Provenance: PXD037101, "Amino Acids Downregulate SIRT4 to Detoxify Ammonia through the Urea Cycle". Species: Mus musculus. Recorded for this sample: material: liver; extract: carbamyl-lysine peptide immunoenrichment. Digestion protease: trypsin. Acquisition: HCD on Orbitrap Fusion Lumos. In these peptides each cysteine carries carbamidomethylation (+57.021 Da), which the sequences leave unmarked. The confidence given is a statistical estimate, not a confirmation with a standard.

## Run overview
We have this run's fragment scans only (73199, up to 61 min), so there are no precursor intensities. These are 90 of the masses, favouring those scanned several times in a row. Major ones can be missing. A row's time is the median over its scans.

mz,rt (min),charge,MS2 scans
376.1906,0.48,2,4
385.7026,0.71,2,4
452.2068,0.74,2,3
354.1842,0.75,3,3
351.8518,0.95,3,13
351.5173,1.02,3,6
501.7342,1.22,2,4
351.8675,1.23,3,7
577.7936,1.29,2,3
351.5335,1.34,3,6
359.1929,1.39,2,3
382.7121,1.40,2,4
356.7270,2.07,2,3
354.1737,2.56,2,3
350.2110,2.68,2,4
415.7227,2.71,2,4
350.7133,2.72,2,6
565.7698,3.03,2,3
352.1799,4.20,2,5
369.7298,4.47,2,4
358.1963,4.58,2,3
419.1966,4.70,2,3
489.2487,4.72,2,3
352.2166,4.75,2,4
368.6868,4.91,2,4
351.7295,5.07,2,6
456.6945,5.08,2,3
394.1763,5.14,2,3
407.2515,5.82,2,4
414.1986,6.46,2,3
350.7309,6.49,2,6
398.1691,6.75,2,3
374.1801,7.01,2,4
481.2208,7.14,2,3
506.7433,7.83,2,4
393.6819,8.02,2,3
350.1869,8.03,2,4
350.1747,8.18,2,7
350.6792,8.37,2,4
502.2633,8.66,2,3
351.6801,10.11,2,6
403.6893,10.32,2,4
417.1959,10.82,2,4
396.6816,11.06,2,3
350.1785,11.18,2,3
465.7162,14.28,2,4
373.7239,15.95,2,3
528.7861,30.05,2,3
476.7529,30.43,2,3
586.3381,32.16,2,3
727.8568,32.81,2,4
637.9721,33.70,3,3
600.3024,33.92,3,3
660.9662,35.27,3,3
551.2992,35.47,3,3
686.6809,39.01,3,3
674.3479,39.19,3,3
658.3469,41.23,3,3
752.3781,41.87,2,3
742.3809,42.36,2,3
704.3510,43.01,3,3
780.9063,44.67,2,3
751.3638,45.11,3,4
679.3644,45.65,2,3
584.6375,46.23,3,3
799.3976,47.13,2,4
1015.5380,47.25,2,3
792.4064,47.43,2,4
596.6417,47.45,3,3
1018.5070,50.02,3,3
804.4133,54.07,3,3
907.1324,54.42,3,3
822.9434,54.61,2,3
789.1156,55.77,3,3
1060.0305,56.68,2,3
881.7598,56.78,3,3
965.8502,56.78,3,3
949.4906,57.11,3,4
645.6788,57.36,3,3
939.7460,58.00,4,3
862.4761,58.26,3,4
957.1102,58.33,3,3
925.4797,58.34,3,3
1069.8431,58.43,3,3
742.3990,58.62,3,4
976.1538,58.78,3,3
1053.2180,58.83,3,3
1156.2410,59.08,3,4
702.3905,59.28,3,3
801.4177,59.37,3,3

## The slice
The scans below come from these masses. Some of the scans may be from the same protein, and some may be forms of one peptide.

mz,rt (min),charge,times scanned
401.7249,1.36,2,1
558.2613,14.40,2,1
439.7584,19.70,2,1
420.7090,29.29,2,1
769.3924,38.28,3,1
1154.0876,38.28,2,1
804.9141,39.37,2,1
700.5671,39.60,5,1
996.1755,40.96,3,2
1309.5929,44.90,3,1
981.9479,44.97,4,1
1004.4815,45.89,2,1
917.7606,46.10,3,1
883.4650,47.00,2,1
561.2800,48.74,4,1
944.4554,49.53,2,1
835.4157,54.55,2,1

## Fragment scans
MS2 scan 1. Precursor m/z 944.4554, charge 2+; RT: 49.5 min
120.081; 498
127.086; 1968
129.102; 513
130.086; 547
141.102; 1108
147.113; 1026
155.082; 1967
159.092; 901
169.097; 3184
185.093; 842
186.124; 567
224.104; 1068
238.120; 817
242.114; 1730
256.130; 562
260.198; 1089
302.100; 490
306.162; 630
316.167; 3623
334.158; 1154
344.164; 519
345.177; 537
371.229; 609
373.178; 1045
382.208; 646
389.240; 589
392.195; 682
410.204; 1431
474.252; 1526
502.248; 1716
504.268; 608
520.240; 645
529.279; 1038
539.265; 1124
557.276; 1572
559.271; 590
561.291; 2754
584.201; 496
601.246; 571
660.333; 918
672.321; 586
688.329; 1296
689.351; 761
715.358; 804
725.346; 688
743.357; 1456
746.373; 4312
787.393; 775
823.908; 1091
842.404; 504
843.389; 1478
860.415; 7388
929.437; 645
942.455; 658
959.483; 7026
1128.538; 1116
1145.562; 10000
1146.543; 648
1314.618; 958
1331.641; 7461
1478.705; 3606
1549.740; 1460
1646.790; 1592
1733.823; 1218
Identified fragments:
- 1145.562: y10
- 1331.641: y11
- 860.415: y8
- 959.483: y9
- 746.373: y7
- 316.167: int. PAF
- 1478.705: y12
- 169.097: int. PA
- 561.291: y5
- 127.086: a2
- 155.082: b2
- 242.114: b3
- 502.248: int. PAFW
- 1646.790: y14
- 557.276: b6
- 843.389: y8-NH3
- 1549.740: y13
- 743.357: b7
- 410.204: b5
- 688.329: int. PAFWW
- 1733.823: y15
- 334.158: int. FW
- 539.265: b6-H2O
- 1128.538: y10-NH3
- 141.102: int. PA-CO
- 823.908: y14^2+
- 260.198: y2
- 224.104: b3-H2O
- 529.279: a6
- 147.113: y1
- 1314.618: y11-NH3
- 159.092: W immonium
- 185.093: int. PS
- 238.120: int. SPA-H2O
- 715.358: a7
- 787.393: int. PAFWWV
- 689.351: y6
- 725.346: b7-H2O
- 392.195: b5-H2O
- 942.455: y9-NH3
- 382.208: a5
- 929.437: b8
- 306.162: int. FW-CO
- 371.229: y3-H2O
- 504.268: y4
- 389.240: y3
- 672.321: y6-NH3
- 256.130: int. SPA
- 130.086: y1-NH3
- 129.102: y1-H2O
- 842.404: y8-H2O
- 120.081: F immonium
- 302.100: int. GDE
Top hit: GPSPAFWWVNGQGDEIK - 99%

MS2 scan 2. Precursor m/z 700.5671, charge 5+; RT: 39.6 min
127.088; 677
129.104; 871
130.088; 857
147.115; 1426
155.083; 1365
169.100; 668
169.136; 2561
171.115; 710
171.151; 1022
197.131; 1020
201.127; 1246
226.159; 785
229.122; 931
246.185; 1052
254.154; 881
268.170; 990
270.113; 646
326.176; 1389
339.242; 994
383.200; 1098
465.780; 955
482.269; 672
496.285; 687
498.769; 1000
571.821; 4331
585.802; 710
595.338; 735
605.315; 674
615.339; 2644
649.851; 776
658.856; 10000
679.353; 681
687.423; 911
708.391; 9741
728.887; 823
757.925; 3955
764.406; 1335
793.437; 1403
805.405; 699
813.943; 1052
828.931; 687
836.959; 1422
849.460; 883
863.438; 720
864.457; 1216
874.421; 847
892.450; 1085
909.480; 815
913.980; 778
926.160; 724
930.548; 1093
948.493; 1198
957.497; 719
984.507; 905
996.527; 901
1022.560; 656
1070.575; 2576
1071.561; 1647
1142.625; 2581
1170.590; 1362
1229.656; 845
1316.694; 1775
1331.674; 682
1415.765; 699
Identified fragments:
- 658.856: y12^2+
- 708.391: y13^2+
- 571.821: y10^2+
- 757.925: y14^2+
- 615.339: y11^2+
- 1142.625: y10
- 1070.575: y21^2+
- 169.136: int. PV-CO
- 1316.694: y12
- 147.115: y1
- 836.959: y16^2+
- 793.437: y15^2+
- 326.176: int. PVE
- 155.083: int. GP
- 1170.590: b24-NH3^2+
- 764.406: b15^2+
- 201.127: int. VE-CO
- 948.493: b19-H2O^2+
- 383.200: int. GPVE
- 930.548: y8
- 892.450: b9-NH3
- 246.185: y2
- 813.943: b16^2+
- 197.131: int. PV
- 268.170: b3
- 465.780: y8^2+
- 229.122: int. VE
- 687.423: y6
- 984.507: b20-NH3^2+
- 849.460: b17^2+
- 254.154: int. GPV
- 129.104: y1-H2O
- 130.088: y1-NH3
- 1229.656: y11
- 728.887: b14^2+
- 909.480: b9
- 913.980: b18^2+
- 649.851: y12-H2O^2+
- 957.497: b19^2+
- 171.115: b2
- 1415.765: y13
- 496.285: b5
- 127.088: int. GP-CO
- 169.100: int. PA
- 1022.560: b10
Top hit: IGPVEVENALAEHPAVAESAVVSSPDKDRGEVVK - 99%

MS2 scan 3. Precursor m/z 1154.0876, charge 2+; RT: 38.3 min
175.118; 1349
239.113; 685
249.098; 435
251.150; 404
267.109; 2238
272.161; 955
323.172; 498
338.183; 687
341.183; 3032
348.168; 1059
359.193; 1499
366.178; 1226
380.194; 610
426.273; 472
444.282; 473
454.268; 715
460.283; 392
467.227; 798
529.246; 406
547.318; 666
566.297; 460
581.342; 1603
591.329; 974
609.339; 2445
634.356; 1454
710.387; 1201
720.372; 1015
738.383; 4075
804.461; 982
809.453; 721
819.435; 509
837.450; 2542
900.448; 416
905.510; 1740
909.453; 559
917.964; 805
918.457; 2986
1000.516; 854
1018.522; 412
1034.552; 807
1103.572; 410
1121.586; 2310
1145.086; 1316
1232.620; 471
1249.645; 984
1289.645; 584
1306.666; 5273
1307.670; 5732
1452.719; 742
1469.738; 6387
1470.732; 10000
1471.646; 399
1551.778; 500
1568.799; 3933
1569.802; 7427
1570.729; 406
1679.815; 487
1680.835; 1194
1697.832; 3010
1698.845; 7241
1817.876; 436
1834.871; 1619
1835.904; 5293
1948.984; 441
Identified fragments:
- 1470.732: y14 13C
- 1569.802: y15 13C
- 1698.845: y16 13C
- 1469.738: y14
- 1307.670: y13 13C
- 1306.666: y13
- 738.383: b7
- 1568.799: y15
- 341.183: b4-H2O
- 1697.832: y16
- 837.450: b8
- 609.339: b6
- 1121.586: y11
- 267.109: int. HE
- 905.510: y9
- 581.342: a6
- 359.193: b4
- 634.356: y6
- 175.118: y1
- 1145.086: prec-NH3^2+
- 366.178: int. HEV
- 710.387: a7
- 348.168: int. HEV-H2O
- 720.372: b7-H2O
- 1249.645: y12
- 804.461: y8
- 591.329: b6-H2O
- 272.161: b3
- 1000.516: b9
- 1034.552: y10
- 467.227: int. SIHE
- 809.453: a8
- 454.268: b5-H2O
- 338.183: int. SIH
- 239.113: int. HE-CO
- 547.318: y5
- 380.194: int. IHE
- 1289.645: y13-NH3
- 819.435: b8-H2O
- 1551.778: y15-NH3
- 1232.620: y12-NH3
- 1817.876: y17-NH3
- 249.098: int. HE-H2O
- 1103.572: y11-H2O
- 529.246: int. HEVY
- 251.150: int. IH
Top hit: TGLSIHEVYGQSETGISSATLR as its M+1 isotope - 99%

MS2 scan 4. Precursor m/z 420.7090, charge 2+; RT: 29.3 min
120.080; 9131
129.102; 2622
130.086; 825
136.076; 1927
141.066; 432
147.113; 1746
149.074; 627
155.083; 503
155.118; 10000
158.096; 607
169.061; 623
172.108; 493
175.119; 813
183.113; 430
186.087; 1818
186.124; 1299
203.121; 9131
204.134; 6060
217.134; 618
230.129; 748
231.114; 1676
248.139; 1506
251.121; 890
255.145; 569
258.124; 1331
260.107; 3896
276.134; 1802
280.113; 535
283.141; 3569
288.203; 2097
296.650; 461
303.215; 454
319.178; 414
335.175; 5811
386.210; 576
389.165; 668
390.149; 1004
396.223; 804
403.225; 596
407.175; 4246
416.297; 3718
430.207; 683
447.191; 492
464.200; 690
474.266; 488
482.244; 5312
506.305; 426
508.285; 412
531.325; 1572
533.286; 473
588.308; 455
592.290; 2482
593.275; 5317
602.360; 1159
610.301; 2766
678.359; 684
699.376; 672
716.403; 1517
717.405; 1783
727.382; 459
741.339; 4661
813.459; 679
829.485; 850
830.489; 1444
Identified fragments:
- 120.080: F immonium
- 203.121: a2
- 204.134: y2
- 335.175: y3
- 593.275: y5-NH3
- 482.244: y4
- 741.339: y6
- 407.175: int. MQF
- 260.107: int. MQ
- 610.301: y5
- 129.102: y1-H2O
- 276.134: int. QF
- 147.113: y1
- 231.114: b2
- 248.139: int. QF-CO
- 186.124: y2-H2O
- 130.086: y1-NH3
Top hit: VMQFMGK - 99%
Looks chimeric with: FPGQLNADLRK/3 at m/z 420.23, with y2 303.215, y3 416.297, b4 430.207, y4 531.325, y5 602.360, y6 716.403, y7 829.485

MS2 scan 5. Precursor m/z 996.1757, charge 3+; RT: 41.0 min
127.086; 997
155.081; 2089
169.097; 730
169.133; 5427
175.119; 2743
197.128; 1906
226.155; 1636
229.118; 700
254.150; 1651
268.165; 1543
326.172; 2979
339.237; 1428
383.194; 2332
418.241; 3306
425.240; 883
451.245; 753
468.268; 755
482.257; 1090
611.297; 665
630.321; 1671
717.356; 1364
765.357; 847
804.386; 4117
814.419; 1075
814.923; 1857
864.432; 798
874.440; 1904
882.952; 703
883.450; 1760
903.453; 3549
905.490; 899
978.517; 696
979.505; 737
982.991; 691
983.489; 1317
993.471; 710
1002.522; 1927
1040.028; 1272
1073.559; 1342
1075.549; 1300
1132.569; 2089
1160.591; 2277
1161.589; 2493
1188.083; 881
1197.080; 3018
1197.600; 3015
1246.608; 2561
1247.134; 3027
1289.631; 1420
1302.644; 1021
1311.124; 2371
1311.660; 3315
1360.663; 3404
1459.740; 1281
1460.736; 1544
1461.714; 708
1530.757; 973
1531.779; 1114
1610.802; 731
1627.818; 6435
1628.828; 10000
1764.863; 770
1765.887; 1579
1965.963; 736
Relative to scan 2, the neutral mass is about 512.29 Da lighter. The peaks in common include that scan's b3. Shifted by that mass, divided by the ion's charge: that scan's y10 to 630.321 (y5 here), y11 to 717.356 (y6 here), y12 to 804.386 (y7 here), y13 to 903.453 (y8 here), y21^2+ to 814.419 (y16^2+ here).
Identified fragments:
- 1628.828: y16 13C
- 1627.818: y16
- 804.386: y7
- 903.453: y8
- 1360.663: y13
- 418.241: y3
- 326.172: int. PVE
- 175.119: y1
- 1161.589: y11 13C
- 383.194: int. GPVE
- 1160.591: y11
- 1002.522: y9
- 874.440: y17-NH3^2+
- 814.923: y16^2+ 13C
- 630.321: y5
- 254.150: int. GPV
- 1460.736: y14 13C
- 268.165: b3
- 1289.631: y12
- 717.356: y6
- 1073.559: y10
- 983.489: y19^2+ 13C
- 1459.740: y14
- 814.419: y16^2+
- 425.240: int. PVEV
- 1188.083: y23-NH3^2+
- 1610.802: y16-NH3
- 882.952: y17^2+
- 982.991: y19^2+
Top hit: IGPVEVENALAEHPAVAESAVVSSPDKDR - 99%

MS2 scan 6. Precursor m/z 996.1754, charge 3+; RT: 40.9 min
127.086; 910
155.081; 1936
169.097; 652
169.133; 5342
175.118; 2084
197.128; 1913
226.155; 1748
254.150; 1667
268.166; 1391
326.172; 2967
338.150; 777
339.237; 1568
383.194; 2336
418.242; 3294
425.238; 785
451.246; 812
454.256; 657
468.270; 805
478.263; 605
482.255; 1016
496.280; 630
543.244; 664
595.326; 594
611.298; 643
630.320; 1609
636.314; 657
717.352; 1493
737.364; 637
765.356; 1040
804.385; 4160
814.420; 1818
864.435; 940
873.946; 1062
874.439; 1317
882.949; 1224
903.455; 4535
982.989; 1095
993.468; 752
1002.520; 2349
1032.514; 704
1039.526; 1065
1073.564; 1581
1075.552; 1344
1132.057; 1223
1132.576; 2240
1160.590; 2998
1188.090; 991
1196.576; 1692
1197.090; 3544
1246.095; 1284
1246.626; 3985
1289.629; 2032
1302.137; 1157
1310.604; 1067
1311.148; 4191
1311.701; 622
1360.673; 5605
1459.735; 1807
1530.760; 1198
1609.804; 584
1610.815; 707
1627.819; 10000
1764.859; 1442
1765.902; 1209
The same precursor as scan 5 and at about the same time. Shared peaks include scan 5's y11, y12, y13, y14, y16, y16^2+, y17^2+ and y19^2+.
Identified fragments:
- 1627.819: y16
- 1360.673: y13
- 169.133: int. PV-CO
- 903.455: y8
- 804.385: y7
- 418.242: y3
- 1160.590: y11
- 326.172: int. PVE
- 1002.520: y9
- 383.194: int. GPVE
- 175.118: y1
- 1289.629: y12
- 155.081: int. GP
- 197.128: int. PV
- 814.420: y16^2+
- 1459.735: y14
- 1196.576: y23^2+
- 254.150: int. GPV
- 630.320: y5
- 1073.564: y10
- 717.352: y6
- 1764.859: y17
- 268.166: b3
- 874.439: y17-NH3^2+
- 882.949: y17^2+
- 1132.057: y22^2+
- 1530.760: y15
- 1302.137: y25-NH3^2+
- 982.989: y19^2+
- 1039.526: y20^2+
- 873.946: y17-H2O^2+
- 1188.090: y23-NH3^2+
- 127.086: int. GP-CO
- 425.238: int. PVEV
- 1610.815: y16-NH3
- 636.314: y12-H2O^2+
- 169.097: int. PA
- 496.280: b5
- 478.263: b5-H2O
- 1609.804: b16-NH3
Top hit: IGPVEVENALAEHPAVAESAVVSSPDKDR - 99%

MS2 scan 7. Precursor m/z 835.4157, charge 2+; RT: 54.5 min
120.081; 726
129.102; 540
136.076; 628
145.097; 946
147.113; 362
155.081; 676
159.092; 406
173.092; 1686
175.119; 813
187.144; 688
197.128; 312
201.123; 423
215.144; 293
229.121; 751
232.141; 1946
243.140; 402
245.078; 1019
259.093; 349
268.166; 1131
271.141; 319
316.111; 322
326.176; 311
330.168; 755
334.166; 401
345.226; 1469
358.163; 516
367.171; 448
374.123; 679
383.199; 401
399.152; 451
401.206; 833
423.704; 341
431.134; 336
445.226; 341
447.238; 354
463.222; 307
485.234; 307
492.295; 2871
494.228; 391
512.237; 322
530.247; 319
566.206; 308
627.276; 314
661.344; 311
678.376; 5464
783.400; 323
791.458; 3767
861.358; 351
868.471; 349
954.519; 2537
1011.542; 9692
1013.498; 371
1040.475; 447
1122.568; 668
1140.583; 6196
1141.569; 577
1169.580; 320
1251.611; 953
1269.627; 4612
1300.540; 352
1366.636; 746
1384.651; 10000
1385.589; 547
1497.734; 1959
Identified fragments:
- 1384.651: y11
- 1011.542: y8
- 1140.583: y9
- 678.376: y5
- 1269.627: y10
- 791.458: y6
- 492.295: y4
- 954.519: y7
- 1497.734: y12
- 232.141: y2
- 173.092: b2
- 345.226: y3
- 268.166: b3-H2O
- 245.078: int. DE
- 1251.611: y10-H2O
- 145.097: a2
- 401.206: b4
- 175.119: y1
- 330.168: int. TID
- 229.121: int. ID
- 1366.636: y11-H2O
- 120.081: F immonium
- 374.123: int. DEE
- 155.081: b2-H2O
- 1122.568: y9-H2O
- 136.076: Y immonium
- 358.163: int. IDE
- 201.123: int. ID-CO
- 159.092: W immonium
- 447.238: int. IWF
- 861.358: b8-H2O
- 259.093: int. EE
- 512.237: b5-H2O
- 530.247: b5
- 661.344: y5-NH3
- 463.222: int. EGYI
Top hit: ATIDEEGYIWFLGR - 99%

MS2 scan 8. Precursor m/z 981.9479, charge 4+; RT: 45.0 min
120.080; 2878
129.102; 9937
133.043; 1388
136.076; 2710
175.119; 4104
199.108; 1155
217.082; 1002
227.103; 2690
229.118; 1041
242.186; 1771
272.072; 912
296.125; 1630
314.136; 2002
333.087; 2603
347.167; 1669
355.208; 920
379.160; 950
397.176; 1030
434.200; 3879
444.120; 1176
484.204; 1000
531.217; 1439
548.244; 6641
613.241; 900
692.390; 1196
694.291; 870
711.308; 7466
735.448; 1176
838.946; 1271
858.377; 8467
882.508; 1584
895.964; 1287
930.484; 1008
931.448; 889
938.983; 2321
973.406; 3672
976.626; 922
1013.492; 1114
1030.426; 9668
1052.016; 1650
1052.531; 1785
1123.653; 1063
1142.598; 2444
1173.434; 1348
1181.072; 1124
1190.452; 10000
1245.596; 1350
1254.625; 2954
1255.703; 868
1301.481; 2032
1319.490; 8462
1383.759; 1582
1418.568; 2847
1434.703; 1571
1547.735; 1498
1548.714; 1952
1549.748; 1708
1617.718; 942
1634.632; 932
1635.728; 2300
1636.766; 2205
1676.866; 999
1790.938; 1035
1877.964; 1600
Identified fragments:
- 1190.452: y10
- 1030.426: y9
- 858.377: y7
- 1319.490: y11
- 711.308: y6
- 548.244: y5
- 175.119: y1
- 434.200: y4
- 973.406: y8
- 120.080: F immonium
- 1418.568: y12
- 136.076: Y immonium
- 227.103: int. PE
- 333.087: int. CGD
- 938.983: b16^2+
- 1301.481: y11-H2O
- 314.136: int. SPE
- 242.186: b2
- 347.167: y3
- 1052.016: b18^2+
- 296.125: int. SPE-H2O
- 1383.759: b12
- 531.217: y5-NH3
- 133.043: C(cam) immonium
- 1245.596: b22-NH3^2+
- 1173.434: y10-NH3
- 692.390: b12^2+
- 199.108: int. PT
- 1181.072: b21-NH3^2+
- 229.118: int. EV
- 930.484: b16-NH3^2+
- 217.082: int. ES
- 1634.632: y14
- 976.626: b9
- 355.208: int. PTR
- 694.291: y6-NH3
Top hit: IKPTRPLGLFMEYENSPESTSEVECGDFYNSGDR - 98%

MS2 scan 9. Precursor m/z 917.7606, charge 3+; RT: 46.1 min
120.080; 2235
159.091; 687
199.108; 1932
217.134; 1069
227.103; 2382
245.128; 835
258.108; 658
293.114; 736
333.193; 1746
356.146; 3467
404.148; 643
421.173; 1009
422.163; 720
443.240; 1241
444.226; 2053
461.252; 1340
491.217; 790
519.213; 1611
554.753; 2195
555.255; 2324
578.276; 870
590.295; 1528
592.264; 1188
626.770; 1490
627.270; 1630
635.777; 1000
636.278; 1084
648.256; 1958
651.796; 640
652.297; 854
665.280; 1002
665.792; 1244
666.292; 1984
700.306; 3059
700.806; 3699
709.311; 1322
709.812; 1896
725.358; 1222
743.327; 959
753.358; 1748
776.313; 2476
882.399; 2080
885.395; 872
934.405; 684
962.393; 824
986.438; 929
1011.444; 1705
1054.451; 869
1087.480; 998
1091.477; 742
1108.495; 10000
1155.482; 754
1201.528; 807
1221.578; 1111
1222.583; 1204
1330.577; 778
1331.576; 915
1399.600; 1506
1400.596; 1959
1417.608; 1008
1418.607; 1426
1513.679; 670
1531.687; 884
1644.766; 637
Identified fragments:
- 1108.495: y8
- 700.806: b13-H2O^2+ 13C
- 356.146: int. PEE
- 700.306: b13-H2O^2+
- 776.313: int. PEEYEQ
- 227.103: int. PE
- 555.255: y8^2+ 13C
- 120.080: F immonium
- 554.753: y8^2+
- 882.399: y6
- 444.226: y3-NH3
- 666.292: b12^2+ 13C
- 1400.596: b13-H2O 13C
- 648.256: int. PEEYE
- 199.108: int. PT
- 709.812: b13^2+ 13C
- 753.358: y5
- 333.193: y2
- 1011.444: y7
- 519.213: int. PEEY
- 590.295: y4
- 1399.600: b13-H2O
- 1418.607: b13 13C
- 461.252: y3
- 709.311: b13^2+
- 665.792: b12^2+
- 443.240: y3-H2O
- 725.358: b6
- 1222.583: y9 13C
- 592.264: b11-H2O^2+
- 1221.578: y9
- 217.134: a2
- 421.173: int. YEQ
- 1417.608: b13
- 1087.480: b9
- 986.438: b8
- 1331.576: b12 13C
- 885.395: b7
- 245.128: b2
- 1201.528: b11
- 1330.577: b12
- 1091.477: y8-NH3
- 293.114: int. EY
- 159.091: W immonium
- 258.108: int. EQ
Top hit: FPTLEHCTTGGESLLPEEYEQWK - 99%

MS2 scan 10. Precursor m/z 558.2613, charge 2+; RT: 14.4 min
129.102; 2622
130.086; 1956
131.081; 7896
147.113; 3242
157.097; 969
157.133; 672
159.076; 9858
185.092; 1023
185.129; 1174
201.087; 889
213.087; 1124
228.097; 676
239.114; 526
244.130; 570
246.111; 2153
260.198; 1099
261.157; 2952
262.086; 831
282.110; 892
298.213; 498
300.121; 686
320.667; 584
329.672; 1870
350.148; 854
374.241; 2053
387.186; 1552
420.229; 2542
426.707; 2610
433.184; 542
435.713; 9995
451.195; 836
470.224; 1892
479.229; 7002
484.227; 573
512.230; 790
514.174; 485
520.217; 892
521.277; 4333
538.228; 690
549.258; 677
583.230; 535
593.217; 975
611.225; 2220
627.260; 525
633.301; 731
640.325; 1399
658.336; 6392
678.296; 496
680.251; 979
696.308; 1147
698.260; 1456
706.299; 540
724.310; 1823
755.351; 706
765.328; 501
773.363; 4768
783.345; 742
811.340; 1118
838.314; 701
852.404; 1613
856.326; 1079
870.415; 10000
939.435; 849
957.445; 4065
Identified fragments:
- 870.415: y7
- 435.713: y7^2+
- 159.076: b2
- 131.081: a2
- 479.229: y8^2+
- 658.336: y5
- 773.363: y6
- 521.277: y4
- 957.445: y8
- 147.113: y1
- 129.102: y1-H2O
- 426.707: y7-H2O^2+
- 420.229: y3
- 611.225: int. PDHTC
- 246.111: b3
- 130.086: y1-NH3
- 470.224: y8-H2O^2+
- 329.672: y5^2+
- 724.310: int. PDHTCI
- 852.404: y7-H2O
- 387.186: y6^2+
- 640.325: y5-H2O
- 213.087: int. PD
- 260.198: y2
- 856.326: b8
- 185.092: int. SP
- 157.097: int. SP-CO
- 282.110: int. SPD-H2O
- 350.148: int. PDH
- 939.435: y8-H2O
- 451.195: int. PDHT
- 262.086: int. TC
- 512.230: int. HTCI
- 755.351: y6-H2O
- 838.314: b8-H2O
- 300.121: int. SPD
- 549.258: prec-H2O^2+
- 228.097: b3-H2O
- 320.667: y5-H2O^2+
- 239.114: int. HT
- 514.174: int. DHTC
Top hit: SASPDHTCIK - 99%

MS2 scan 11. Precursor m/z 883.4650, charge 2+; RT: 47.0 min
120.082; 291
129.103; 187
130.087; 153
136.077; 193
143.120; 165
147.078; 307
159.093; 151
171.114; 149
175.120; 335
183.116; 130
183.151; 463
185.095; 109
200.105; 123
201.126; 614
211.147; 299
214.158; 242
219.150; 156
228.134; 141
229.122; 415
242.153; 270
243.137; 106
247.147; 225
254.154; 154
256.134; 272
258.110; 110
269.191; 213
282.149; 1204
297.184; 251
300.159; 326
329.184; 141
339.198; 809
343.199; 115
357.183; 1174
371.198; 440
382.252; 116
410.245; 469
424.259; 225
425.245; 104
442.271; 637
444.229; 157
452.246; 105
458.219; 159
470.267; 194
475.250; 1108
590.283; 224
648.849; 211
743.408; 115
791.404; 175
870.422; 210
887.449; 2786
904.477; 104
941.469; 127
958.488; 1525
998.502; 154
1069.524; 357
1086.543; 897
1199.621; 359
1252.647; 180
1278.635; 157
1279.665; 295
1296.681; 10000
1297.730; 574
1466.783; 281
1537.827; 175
Identified fragments:
- 1296.681: y11
- 887.449: y7
- 958.488: y8
- 282.149: b3-H2O
- 357.183: b4
- 475.250: y3
- 1086.543: y9
- 442.271: a5
- 201.126: a2
- 410.245: int. PLQA
- 183.151: int. IP-CO
- 229.122: b2
- 1199.621: y10
- 1069.524: y9-NH3
- 175.120: y1
- 300.159: b3
- 211.147: int. IP
- 1279.665: y11-NH3
- 1466.783: y13
- 242.153: int. LQ
- 214.158: int. LQ-CO
- 590.283: y4
- 648.849: y11^2+
- 870.422: y7-NH3
- 470.267: b5
- 1537.827: y14
- 143.120: int. VA-CO
- 458.219: y3-NH3
- 159.093: W immonium
- 171.114: int. VA
- 329.184: a4
- 941.469: y8-NH3
- 200.105: int. QA
- 452.246: b5-H2O
Top hit: EVAGIPLQAPTVDNWR - 99%

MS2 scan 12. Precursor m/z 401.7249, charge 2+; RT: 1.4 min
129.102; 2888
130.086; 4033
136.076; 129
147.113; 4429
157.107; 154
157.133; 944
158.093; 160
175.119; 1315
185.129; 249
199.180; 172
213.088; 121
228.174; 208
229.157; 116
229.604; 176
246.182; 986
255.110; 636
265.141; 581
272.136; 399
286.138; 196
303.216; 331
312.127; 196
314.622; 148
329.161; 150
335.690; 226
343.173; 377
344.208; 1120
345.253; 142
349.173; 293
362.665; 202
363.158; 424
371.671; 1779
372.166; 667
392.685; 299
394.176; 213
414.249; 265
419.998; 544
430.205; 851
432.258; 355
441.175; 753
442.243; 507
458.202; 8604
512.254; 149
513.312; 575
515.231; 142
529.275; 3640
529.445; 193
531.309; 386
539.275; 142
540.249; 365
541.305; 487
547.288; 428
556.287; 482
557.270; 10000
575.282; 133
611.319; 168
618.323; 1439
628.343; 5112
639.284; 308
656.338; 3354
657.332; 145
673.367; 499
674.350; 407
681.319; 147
Identified fragments:
- 557.270: b5
- 458.202: b4
- 628.343: a6
- 147.113: y1
- 130.086: y1-NH3
- 529.275: a5
- 656.338: b6
- 129.102: y1-H2O
- 344.208: y6^2+
- 246.182: y2
- 430.205: a4
- 441.175: b4-NH3
- 255.110: b2-NH3
- 442.243: int. RGEV
- 272.136: b2
- 531.309: y5
- 343.173: int. RGE
- 540.249: b5-NH3
- 286.138: int. GEV
- 312.127: b3-NH3
- 229.604: b4^2+
- 329.161: b3
- 345.253: y3
- 229.157: y2-NH3
Top hit: DRGEVVK - 98%

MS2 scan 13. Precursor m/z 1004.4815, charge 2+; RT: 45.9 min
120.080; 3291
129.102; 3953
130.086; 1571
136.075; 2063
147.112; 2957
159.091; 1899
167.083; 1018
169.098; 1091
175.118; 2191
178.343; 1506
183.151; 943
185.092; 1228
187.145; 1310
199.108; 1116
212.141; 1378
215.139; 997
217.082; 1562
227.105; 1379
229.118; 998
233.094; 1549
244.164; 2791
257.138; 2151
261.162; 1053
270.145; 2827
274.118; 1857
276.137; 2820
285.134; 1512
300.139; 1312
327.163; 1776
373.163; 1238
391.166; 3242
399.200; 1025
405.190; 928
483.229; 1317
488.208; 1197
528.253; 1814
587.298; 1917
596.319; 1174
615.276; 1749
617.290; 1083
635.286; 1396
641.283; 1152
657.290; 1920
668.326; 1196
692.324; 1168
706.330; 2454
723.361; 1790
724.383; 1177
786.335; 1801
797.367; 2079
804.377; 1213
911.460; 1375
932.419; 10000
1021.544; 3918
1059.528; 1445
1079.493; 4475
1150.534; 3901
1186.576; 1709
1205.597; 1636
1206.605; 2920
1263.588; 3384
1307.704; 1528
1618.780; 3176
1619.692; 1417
Identified fragments:
- 932.419: b8-H2O
- 1079.493: b9-H2O
- 129.102: y1-H2O
- 120.080: F immonium
- 391.166: b3
- 147.112: y1
- 276.137: b2
- 244.164: y2
- 706.330: y7-NH3
- 136.075: Y immonium
- 723.361: y7
- 327.163: b3-CH4SO
- 1205.597: y11
- 130.086: y1-NH3
- 212.141: b2-CH4SO
- 911.460: y9
- 300.139: int. PMA
- 488.208: b4
Top hit: M[Oxidation]KDPMAIFFTSGTTGYPK - 90%

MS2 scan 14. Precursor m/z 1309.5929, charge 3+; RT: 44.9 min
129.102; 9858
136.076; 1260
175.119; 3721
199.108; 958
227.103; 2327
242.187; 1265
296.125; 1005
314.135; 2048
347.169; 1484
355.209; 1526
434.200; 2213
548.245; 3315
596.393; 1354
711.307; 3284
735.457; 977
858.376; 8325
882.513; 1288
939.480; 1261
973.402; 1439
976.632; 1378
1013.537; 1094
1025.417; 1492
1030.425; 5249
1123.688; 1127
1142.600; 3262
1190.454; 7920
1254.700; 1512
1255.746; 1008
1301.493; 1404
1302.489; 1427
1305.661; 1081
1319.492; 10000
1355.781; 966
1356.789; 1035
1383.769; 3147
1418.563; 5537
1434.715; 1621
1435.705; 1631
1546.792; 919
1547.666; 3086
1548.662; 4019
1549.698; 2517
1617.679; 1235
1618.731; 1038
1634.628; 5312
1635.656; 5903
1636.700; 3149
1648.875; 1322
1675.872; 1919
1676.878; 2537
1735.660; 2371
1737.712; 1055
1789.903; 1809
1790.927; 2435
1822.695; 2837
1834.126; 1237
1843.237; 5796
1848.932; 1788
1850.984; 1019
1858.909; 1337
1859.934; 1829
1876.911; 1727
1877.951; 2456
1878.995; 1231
Identified fragments:
- 1319.492: y11
- 858.376: y7
- 1190.454: y10
- 1418.563: y12
- 1634.628: y14
- 1030.425: y9
- 175.119: y1
- 548.245: y5
- 711.307: y6
- 1383.769: b12
- 1822.695: y16
- 1676.878: b14 13C
- 1877.951: b16
- 1790.927: b15
- 227.103: int. PE
- 434.200: y4
- 314.135: int. SPE
- 1675.872: b14
- 1859.934: b16-H2O
- 355.209: int. PTR
- 347.169: y3
- 973.402: y8
- 1302.489: y11-NH3
- 1301.493: y11-H2O
- 976.632: b9
- 596.393: b5
- 242.187: b2
- 939.480: b16^2+
- 136.076: Y immonium
- 1123.688: b10
- 1356.789: a12 13C
- 296.125: int. SPE-H2O
- 1355.781: a12
- 199.108: int. PT
Top hit: IKPTRPLGLFMEYEN[Deamidated]SPESTSEVECGDFYNSGDR as its M+1 isotope - 90%

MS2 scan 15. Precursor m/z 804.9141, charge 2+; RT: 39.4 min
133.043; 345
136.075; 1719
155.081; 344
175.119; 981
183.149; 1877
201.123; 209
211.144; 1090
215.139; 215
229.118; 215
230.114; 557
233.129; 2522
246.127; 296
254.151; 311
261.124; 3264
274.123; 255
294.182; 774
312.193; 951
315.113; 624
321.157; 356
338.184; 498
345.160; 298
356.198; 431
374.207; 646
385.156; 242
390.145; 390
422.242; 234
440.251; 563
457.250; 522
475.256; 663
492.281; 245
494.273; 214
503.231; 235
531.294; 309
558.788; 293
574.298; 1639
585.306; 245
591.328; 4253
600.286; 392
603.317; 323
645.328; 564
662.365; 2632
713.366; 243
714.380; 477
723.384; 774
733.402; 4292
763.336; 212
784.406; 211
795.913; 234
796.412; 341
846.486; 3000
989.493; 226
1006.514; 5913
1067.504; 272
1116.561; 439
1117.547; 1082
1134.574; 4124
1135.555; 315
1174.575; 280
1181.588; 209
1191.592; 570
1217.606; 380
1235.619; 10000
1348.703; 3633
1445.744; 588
Identified fragments:
- 1235.619: y11
- 1006.514: y9
- 733.402: y7
- 591.328: y5
- 1134.574: y10
- 1348.703: y12
- 261.124: b2
- 846.486: y8
- 662.365: y6
- 233.129: a2
- 183.149: int. PI-CO
- 136.075: Y immonium
- 574.298: y5-NH3
- 211.144: int. PI
- 1117.547: y10-NH3
- 175.119: y1
- 312.193: int. PIT
- 294.182: int. PIT-H2O
- 723.384: y13^2+
- 475.256: b4
- 374.207: b3
- 1445.744: y13
- 645.328: y6-NH3
- 440.251: int. PITQ
- 230.114: int. TQ
- 457.250: b4-H2O
- 338.184: y2
- 714.380: y13-H2O^2+
- 356.198: b3-H2O
- 600.286: int. PITQC
- 390.145: int. TQC
- 1217.606: y11-H2O
- 321.157: y2-NH3
- 133.043: C(cam) immonium
- 155.081: int. PG
- 796.412: prec-NH3^2+
- 603.317: b5
- 254.151: int. PGV
- 345.160: int. CLA
- 246.127: int. CL-CO
- 274.123: int. CL
- 585.306: b5-H2O
- 713.366: int. PITQCL
- 503.231: int. ITQC
- 795.913: prec-H2O^2+
- 989.493: y9-NH3
- 215.139: int. IT
- 494.273: y4
- 763.336: b6
Top hit: YPITQCLAAPGVYR - 99%

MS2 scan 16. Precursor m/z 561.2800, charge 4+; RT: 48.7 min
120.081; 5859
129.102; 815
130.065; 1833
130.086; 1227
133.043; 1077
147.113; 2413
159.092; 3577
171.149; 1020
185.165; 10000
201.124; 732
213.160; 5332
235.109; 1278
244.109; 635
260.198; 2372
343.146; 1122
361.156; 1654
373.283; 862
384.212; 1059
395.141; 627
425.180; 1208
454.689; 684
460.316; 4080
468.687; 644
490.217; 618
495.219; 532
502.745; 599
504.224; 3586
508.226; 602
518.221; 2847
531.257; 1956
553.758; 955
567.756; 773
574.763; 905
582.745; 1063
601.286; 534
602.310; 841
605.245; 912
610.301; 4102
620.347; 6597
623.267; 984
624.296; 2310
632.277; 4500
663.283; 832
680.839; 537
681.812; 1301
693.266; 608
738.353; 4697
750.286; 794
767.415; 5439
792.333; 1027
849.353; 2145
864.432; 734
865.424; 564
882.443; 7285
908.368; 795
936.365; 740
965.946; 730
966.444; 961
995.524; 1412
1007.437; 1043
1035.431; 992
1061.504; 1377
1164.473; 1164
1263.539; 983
Identified fragments:
- 185.165: a2
- 882.443: y7
- 620.347: y5
- 120.081: F immonium
- 767.415: y6
- 213.160: b2
- 738.353: b13^2+
- 460.316: y4
- 159.092: W immonium
- 147.113: y1
- 260.198: y2
- 624.296: b11^2+
- 531.257: b10^2+
- 361.156: int. CSL
- 995.524: y8
- 1061.504: b10
- 130.086: y1-NH3
- 343.146: int. CSL-H2O
- 133.043: C(cam) immonium
- 384.212: y6^2+
- 966.444: y16^2+ 13C
- 373.283: y3
- 129.102: y1-H2O
- 864.432: y7-H2O
- 201.124: int. SL
- 965.946: y16^2+
- 244.109: int. GW
- 395.141: int. FCS
- 508.226: int. FCSL
- 502.745: b9^2+
- 865.424: y7-NH3
- 680.839: b12^2+
Top hit: LVVSDHSHEGWLDFCSLIK - 99%

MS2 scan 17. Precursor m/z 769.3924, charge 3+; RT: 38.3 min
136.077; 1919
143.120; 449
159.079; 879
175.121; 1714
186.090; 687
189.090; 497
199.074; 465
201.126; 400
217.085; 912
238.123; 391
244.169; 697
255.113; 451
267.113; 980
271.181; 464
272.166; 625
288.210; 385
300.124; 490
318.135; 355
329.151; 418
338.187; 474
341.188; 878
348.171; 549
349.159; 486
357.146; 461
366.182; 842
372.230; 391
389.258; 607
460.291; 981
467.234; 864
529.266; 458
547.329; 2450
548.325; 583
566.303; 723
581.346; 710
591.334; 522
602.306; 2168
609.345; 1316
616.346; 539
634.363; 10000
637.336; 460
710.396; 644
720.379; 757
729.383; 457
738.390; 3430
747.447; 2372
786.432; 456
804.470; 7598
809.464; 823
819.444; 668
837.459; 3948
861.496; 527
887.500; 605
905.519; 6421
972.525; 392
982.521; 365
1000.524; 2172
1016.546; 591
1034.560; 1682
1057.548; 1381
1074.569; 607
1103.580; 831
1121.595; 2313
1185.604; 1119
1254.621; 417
Identified fragments:
- 634.363: y6
- 804.470: y8
- 905.519: y9
- 837.459: b8
- 738.390: b7
- 547.329: y5
- 747.447: y7
- 1121.595: y11
- 1000.524: b9
- 136.077: Y immonium
- 175.121: y1
- 1034.560: y10
- 1057.548: b10
- 609.345: b6
- 1185.604: b11
- 460.291: y4
- 267.113: int. HE
- 217.085: int. SE
- 159.079: b2
- 341.188: b4-H2O
- 467.234: int. SIHE
- 366.182: int. HEV
- 1103.580: y11-H2O
- 809.464: a8
- 720.379: b7-H2O
- 581.346: a6
- 244.169: a3
- 186.090: int. GQ
- 819.444: b8-H2O
- 710.396: a7
- 272.166: b3
- 1074.569: y20^2+
- 389.258: y3
- 887.500: y9-H2O
- 1016.546: y10-H2O
- 348.171: int. HEV-H2O
- 616.346: y6-H2O
- 591.334: b6-H2O
- 189.090: int. SE-CO
- 300.124: int. SET-H2O
- 349.159: int. YGQ
- 338.187: int. SIH
- 199.074: int. SE-H2O
- 271.181: y2-NH3
- 1254.621: b12-H2O
- 201.126: int. LS
- 972.525: a9
- 372.230: y3-NH3
- 288.210: y2
- 982.521: b9-H2O
- 318.135: int. SET
Top hit: TGLSIHEVYGQSETGISSATLR - 99%

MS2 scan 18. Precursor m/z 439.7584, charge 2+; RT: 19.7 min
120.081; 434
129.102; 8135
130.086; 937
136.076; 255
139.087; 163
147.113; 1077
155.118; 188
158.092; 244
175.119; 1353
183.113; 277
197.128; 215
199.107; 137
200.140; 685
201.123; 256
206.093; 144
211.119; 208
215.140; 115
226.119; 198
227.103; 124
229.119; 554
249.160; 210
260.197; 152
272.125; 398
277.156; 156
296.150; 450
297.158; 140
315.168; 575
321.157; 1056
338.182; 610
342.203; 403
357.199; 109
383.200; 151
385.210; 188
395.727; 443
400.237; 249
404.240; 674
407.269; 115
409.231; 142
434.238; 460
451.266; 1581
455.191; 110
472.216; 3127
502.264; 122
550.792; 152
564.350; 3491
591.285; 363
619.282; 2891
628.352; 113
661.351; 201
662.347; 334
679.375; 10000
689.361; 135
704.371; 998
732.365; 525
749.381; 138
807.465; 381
Identified fragments:
- 679.375: y5
- 564.350: y4
- 451.266: y3
- 175.119: y1
- 321.157: y2-NH3
- 200.140: b2
- 404.240: y6^2+
- 338.182: y2
- 315.168: b3
- 229.119: int. DI
- 434.238: y3-NH3
- 395.727: y6-NH3^2+
- 342.203: int. DIL
- 807.465: y6
- 662.347: y5-NH3
- 183.113: b2-NH3
- 201.123: int. DI-CO
- 136.076: Y immonium
- 158.092: y1-NH3
- 249.160: int. LY-CO
- 277.156: int. LY
- 297.158: b3-H2O
Top hit: AKDILYR - 50%; else AKDLLYR - 50%
The sequence fits with Ile and with Leu.

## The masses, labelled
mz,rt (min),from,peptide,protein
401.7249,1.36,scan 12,DRGEVVK,Acsm1
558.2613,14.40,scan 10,SASPDHTCIK,Acsm1
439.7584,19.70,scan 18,AKDILYR (I or L uncertain),Acsm1 (or a close relative)
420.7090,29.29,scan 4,VMQFMGK,Sult1c2
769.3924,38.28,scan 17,TGLSIHEVYGQSETGISSATLR,Acsm1
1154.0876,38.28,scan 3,TGLSIHEVYGQSETGISSATLR as its M+1 isotope,Acsm1
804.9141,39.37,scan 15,YPITQCLAAPGVYR,Acsm1
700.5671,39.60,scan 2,IGPVEVENALAEHPAVAESAVVSSPDKDRGEVVK,Acsm1
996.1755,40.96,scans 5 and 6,IGPVEVENALAEHPAVAESAVVSSPDKDR,Acsm1
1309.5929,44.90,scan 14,IKPTRPLGLFMEYEN[Deamidated]SPESTSEVECGDFYNSGDR as its M+1 isotope,Acsm1
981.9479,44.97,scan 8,IKPTRPLGLFMEYENSPESTSEVECGDFYNSGDR,Acsm1
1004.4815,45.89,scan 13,M[Oxidation]KDPMAIFFTSGTTGYPK,Acsm1
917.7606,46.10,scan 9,FPTLEHCTTGGESLLPEEYEQWK,Acsm1
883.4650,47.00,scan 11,EVAGIPLQAPTVDNWR,Sult1c2
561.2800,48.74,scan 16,LVVSDHSHEGWLDFCSLIK,Acsm1
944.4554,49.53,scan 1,GPSPAFWWVNGQGDEIK,Acsm1
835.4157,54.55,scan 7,ATIDEEGYIWFLGR,Acsm1

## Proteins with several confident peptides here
- Scans 1, 2, 3, 5, 6, 7, 8, 9, 10, 12, 13, 14, 15, 16, 17 and 18: 13 peptides of Acyl-coenzyme A synthetase ACSM1, mitochondrial (Acsm1, Q91VA0). These scans cover residues 65-81, 143-149, 182-210, 213-230, 305-318, 330-352, 355-376, 416-463 and 475-508 of its 573 residues. 1 of the peptides could also come from a close relative.
- Scans 4 and 11: 2 peptides of Sulfotransferase 1C2 (Sult1c2, Q9D939). These scans cover residues 15-30 and 208-214 of its 296 residues.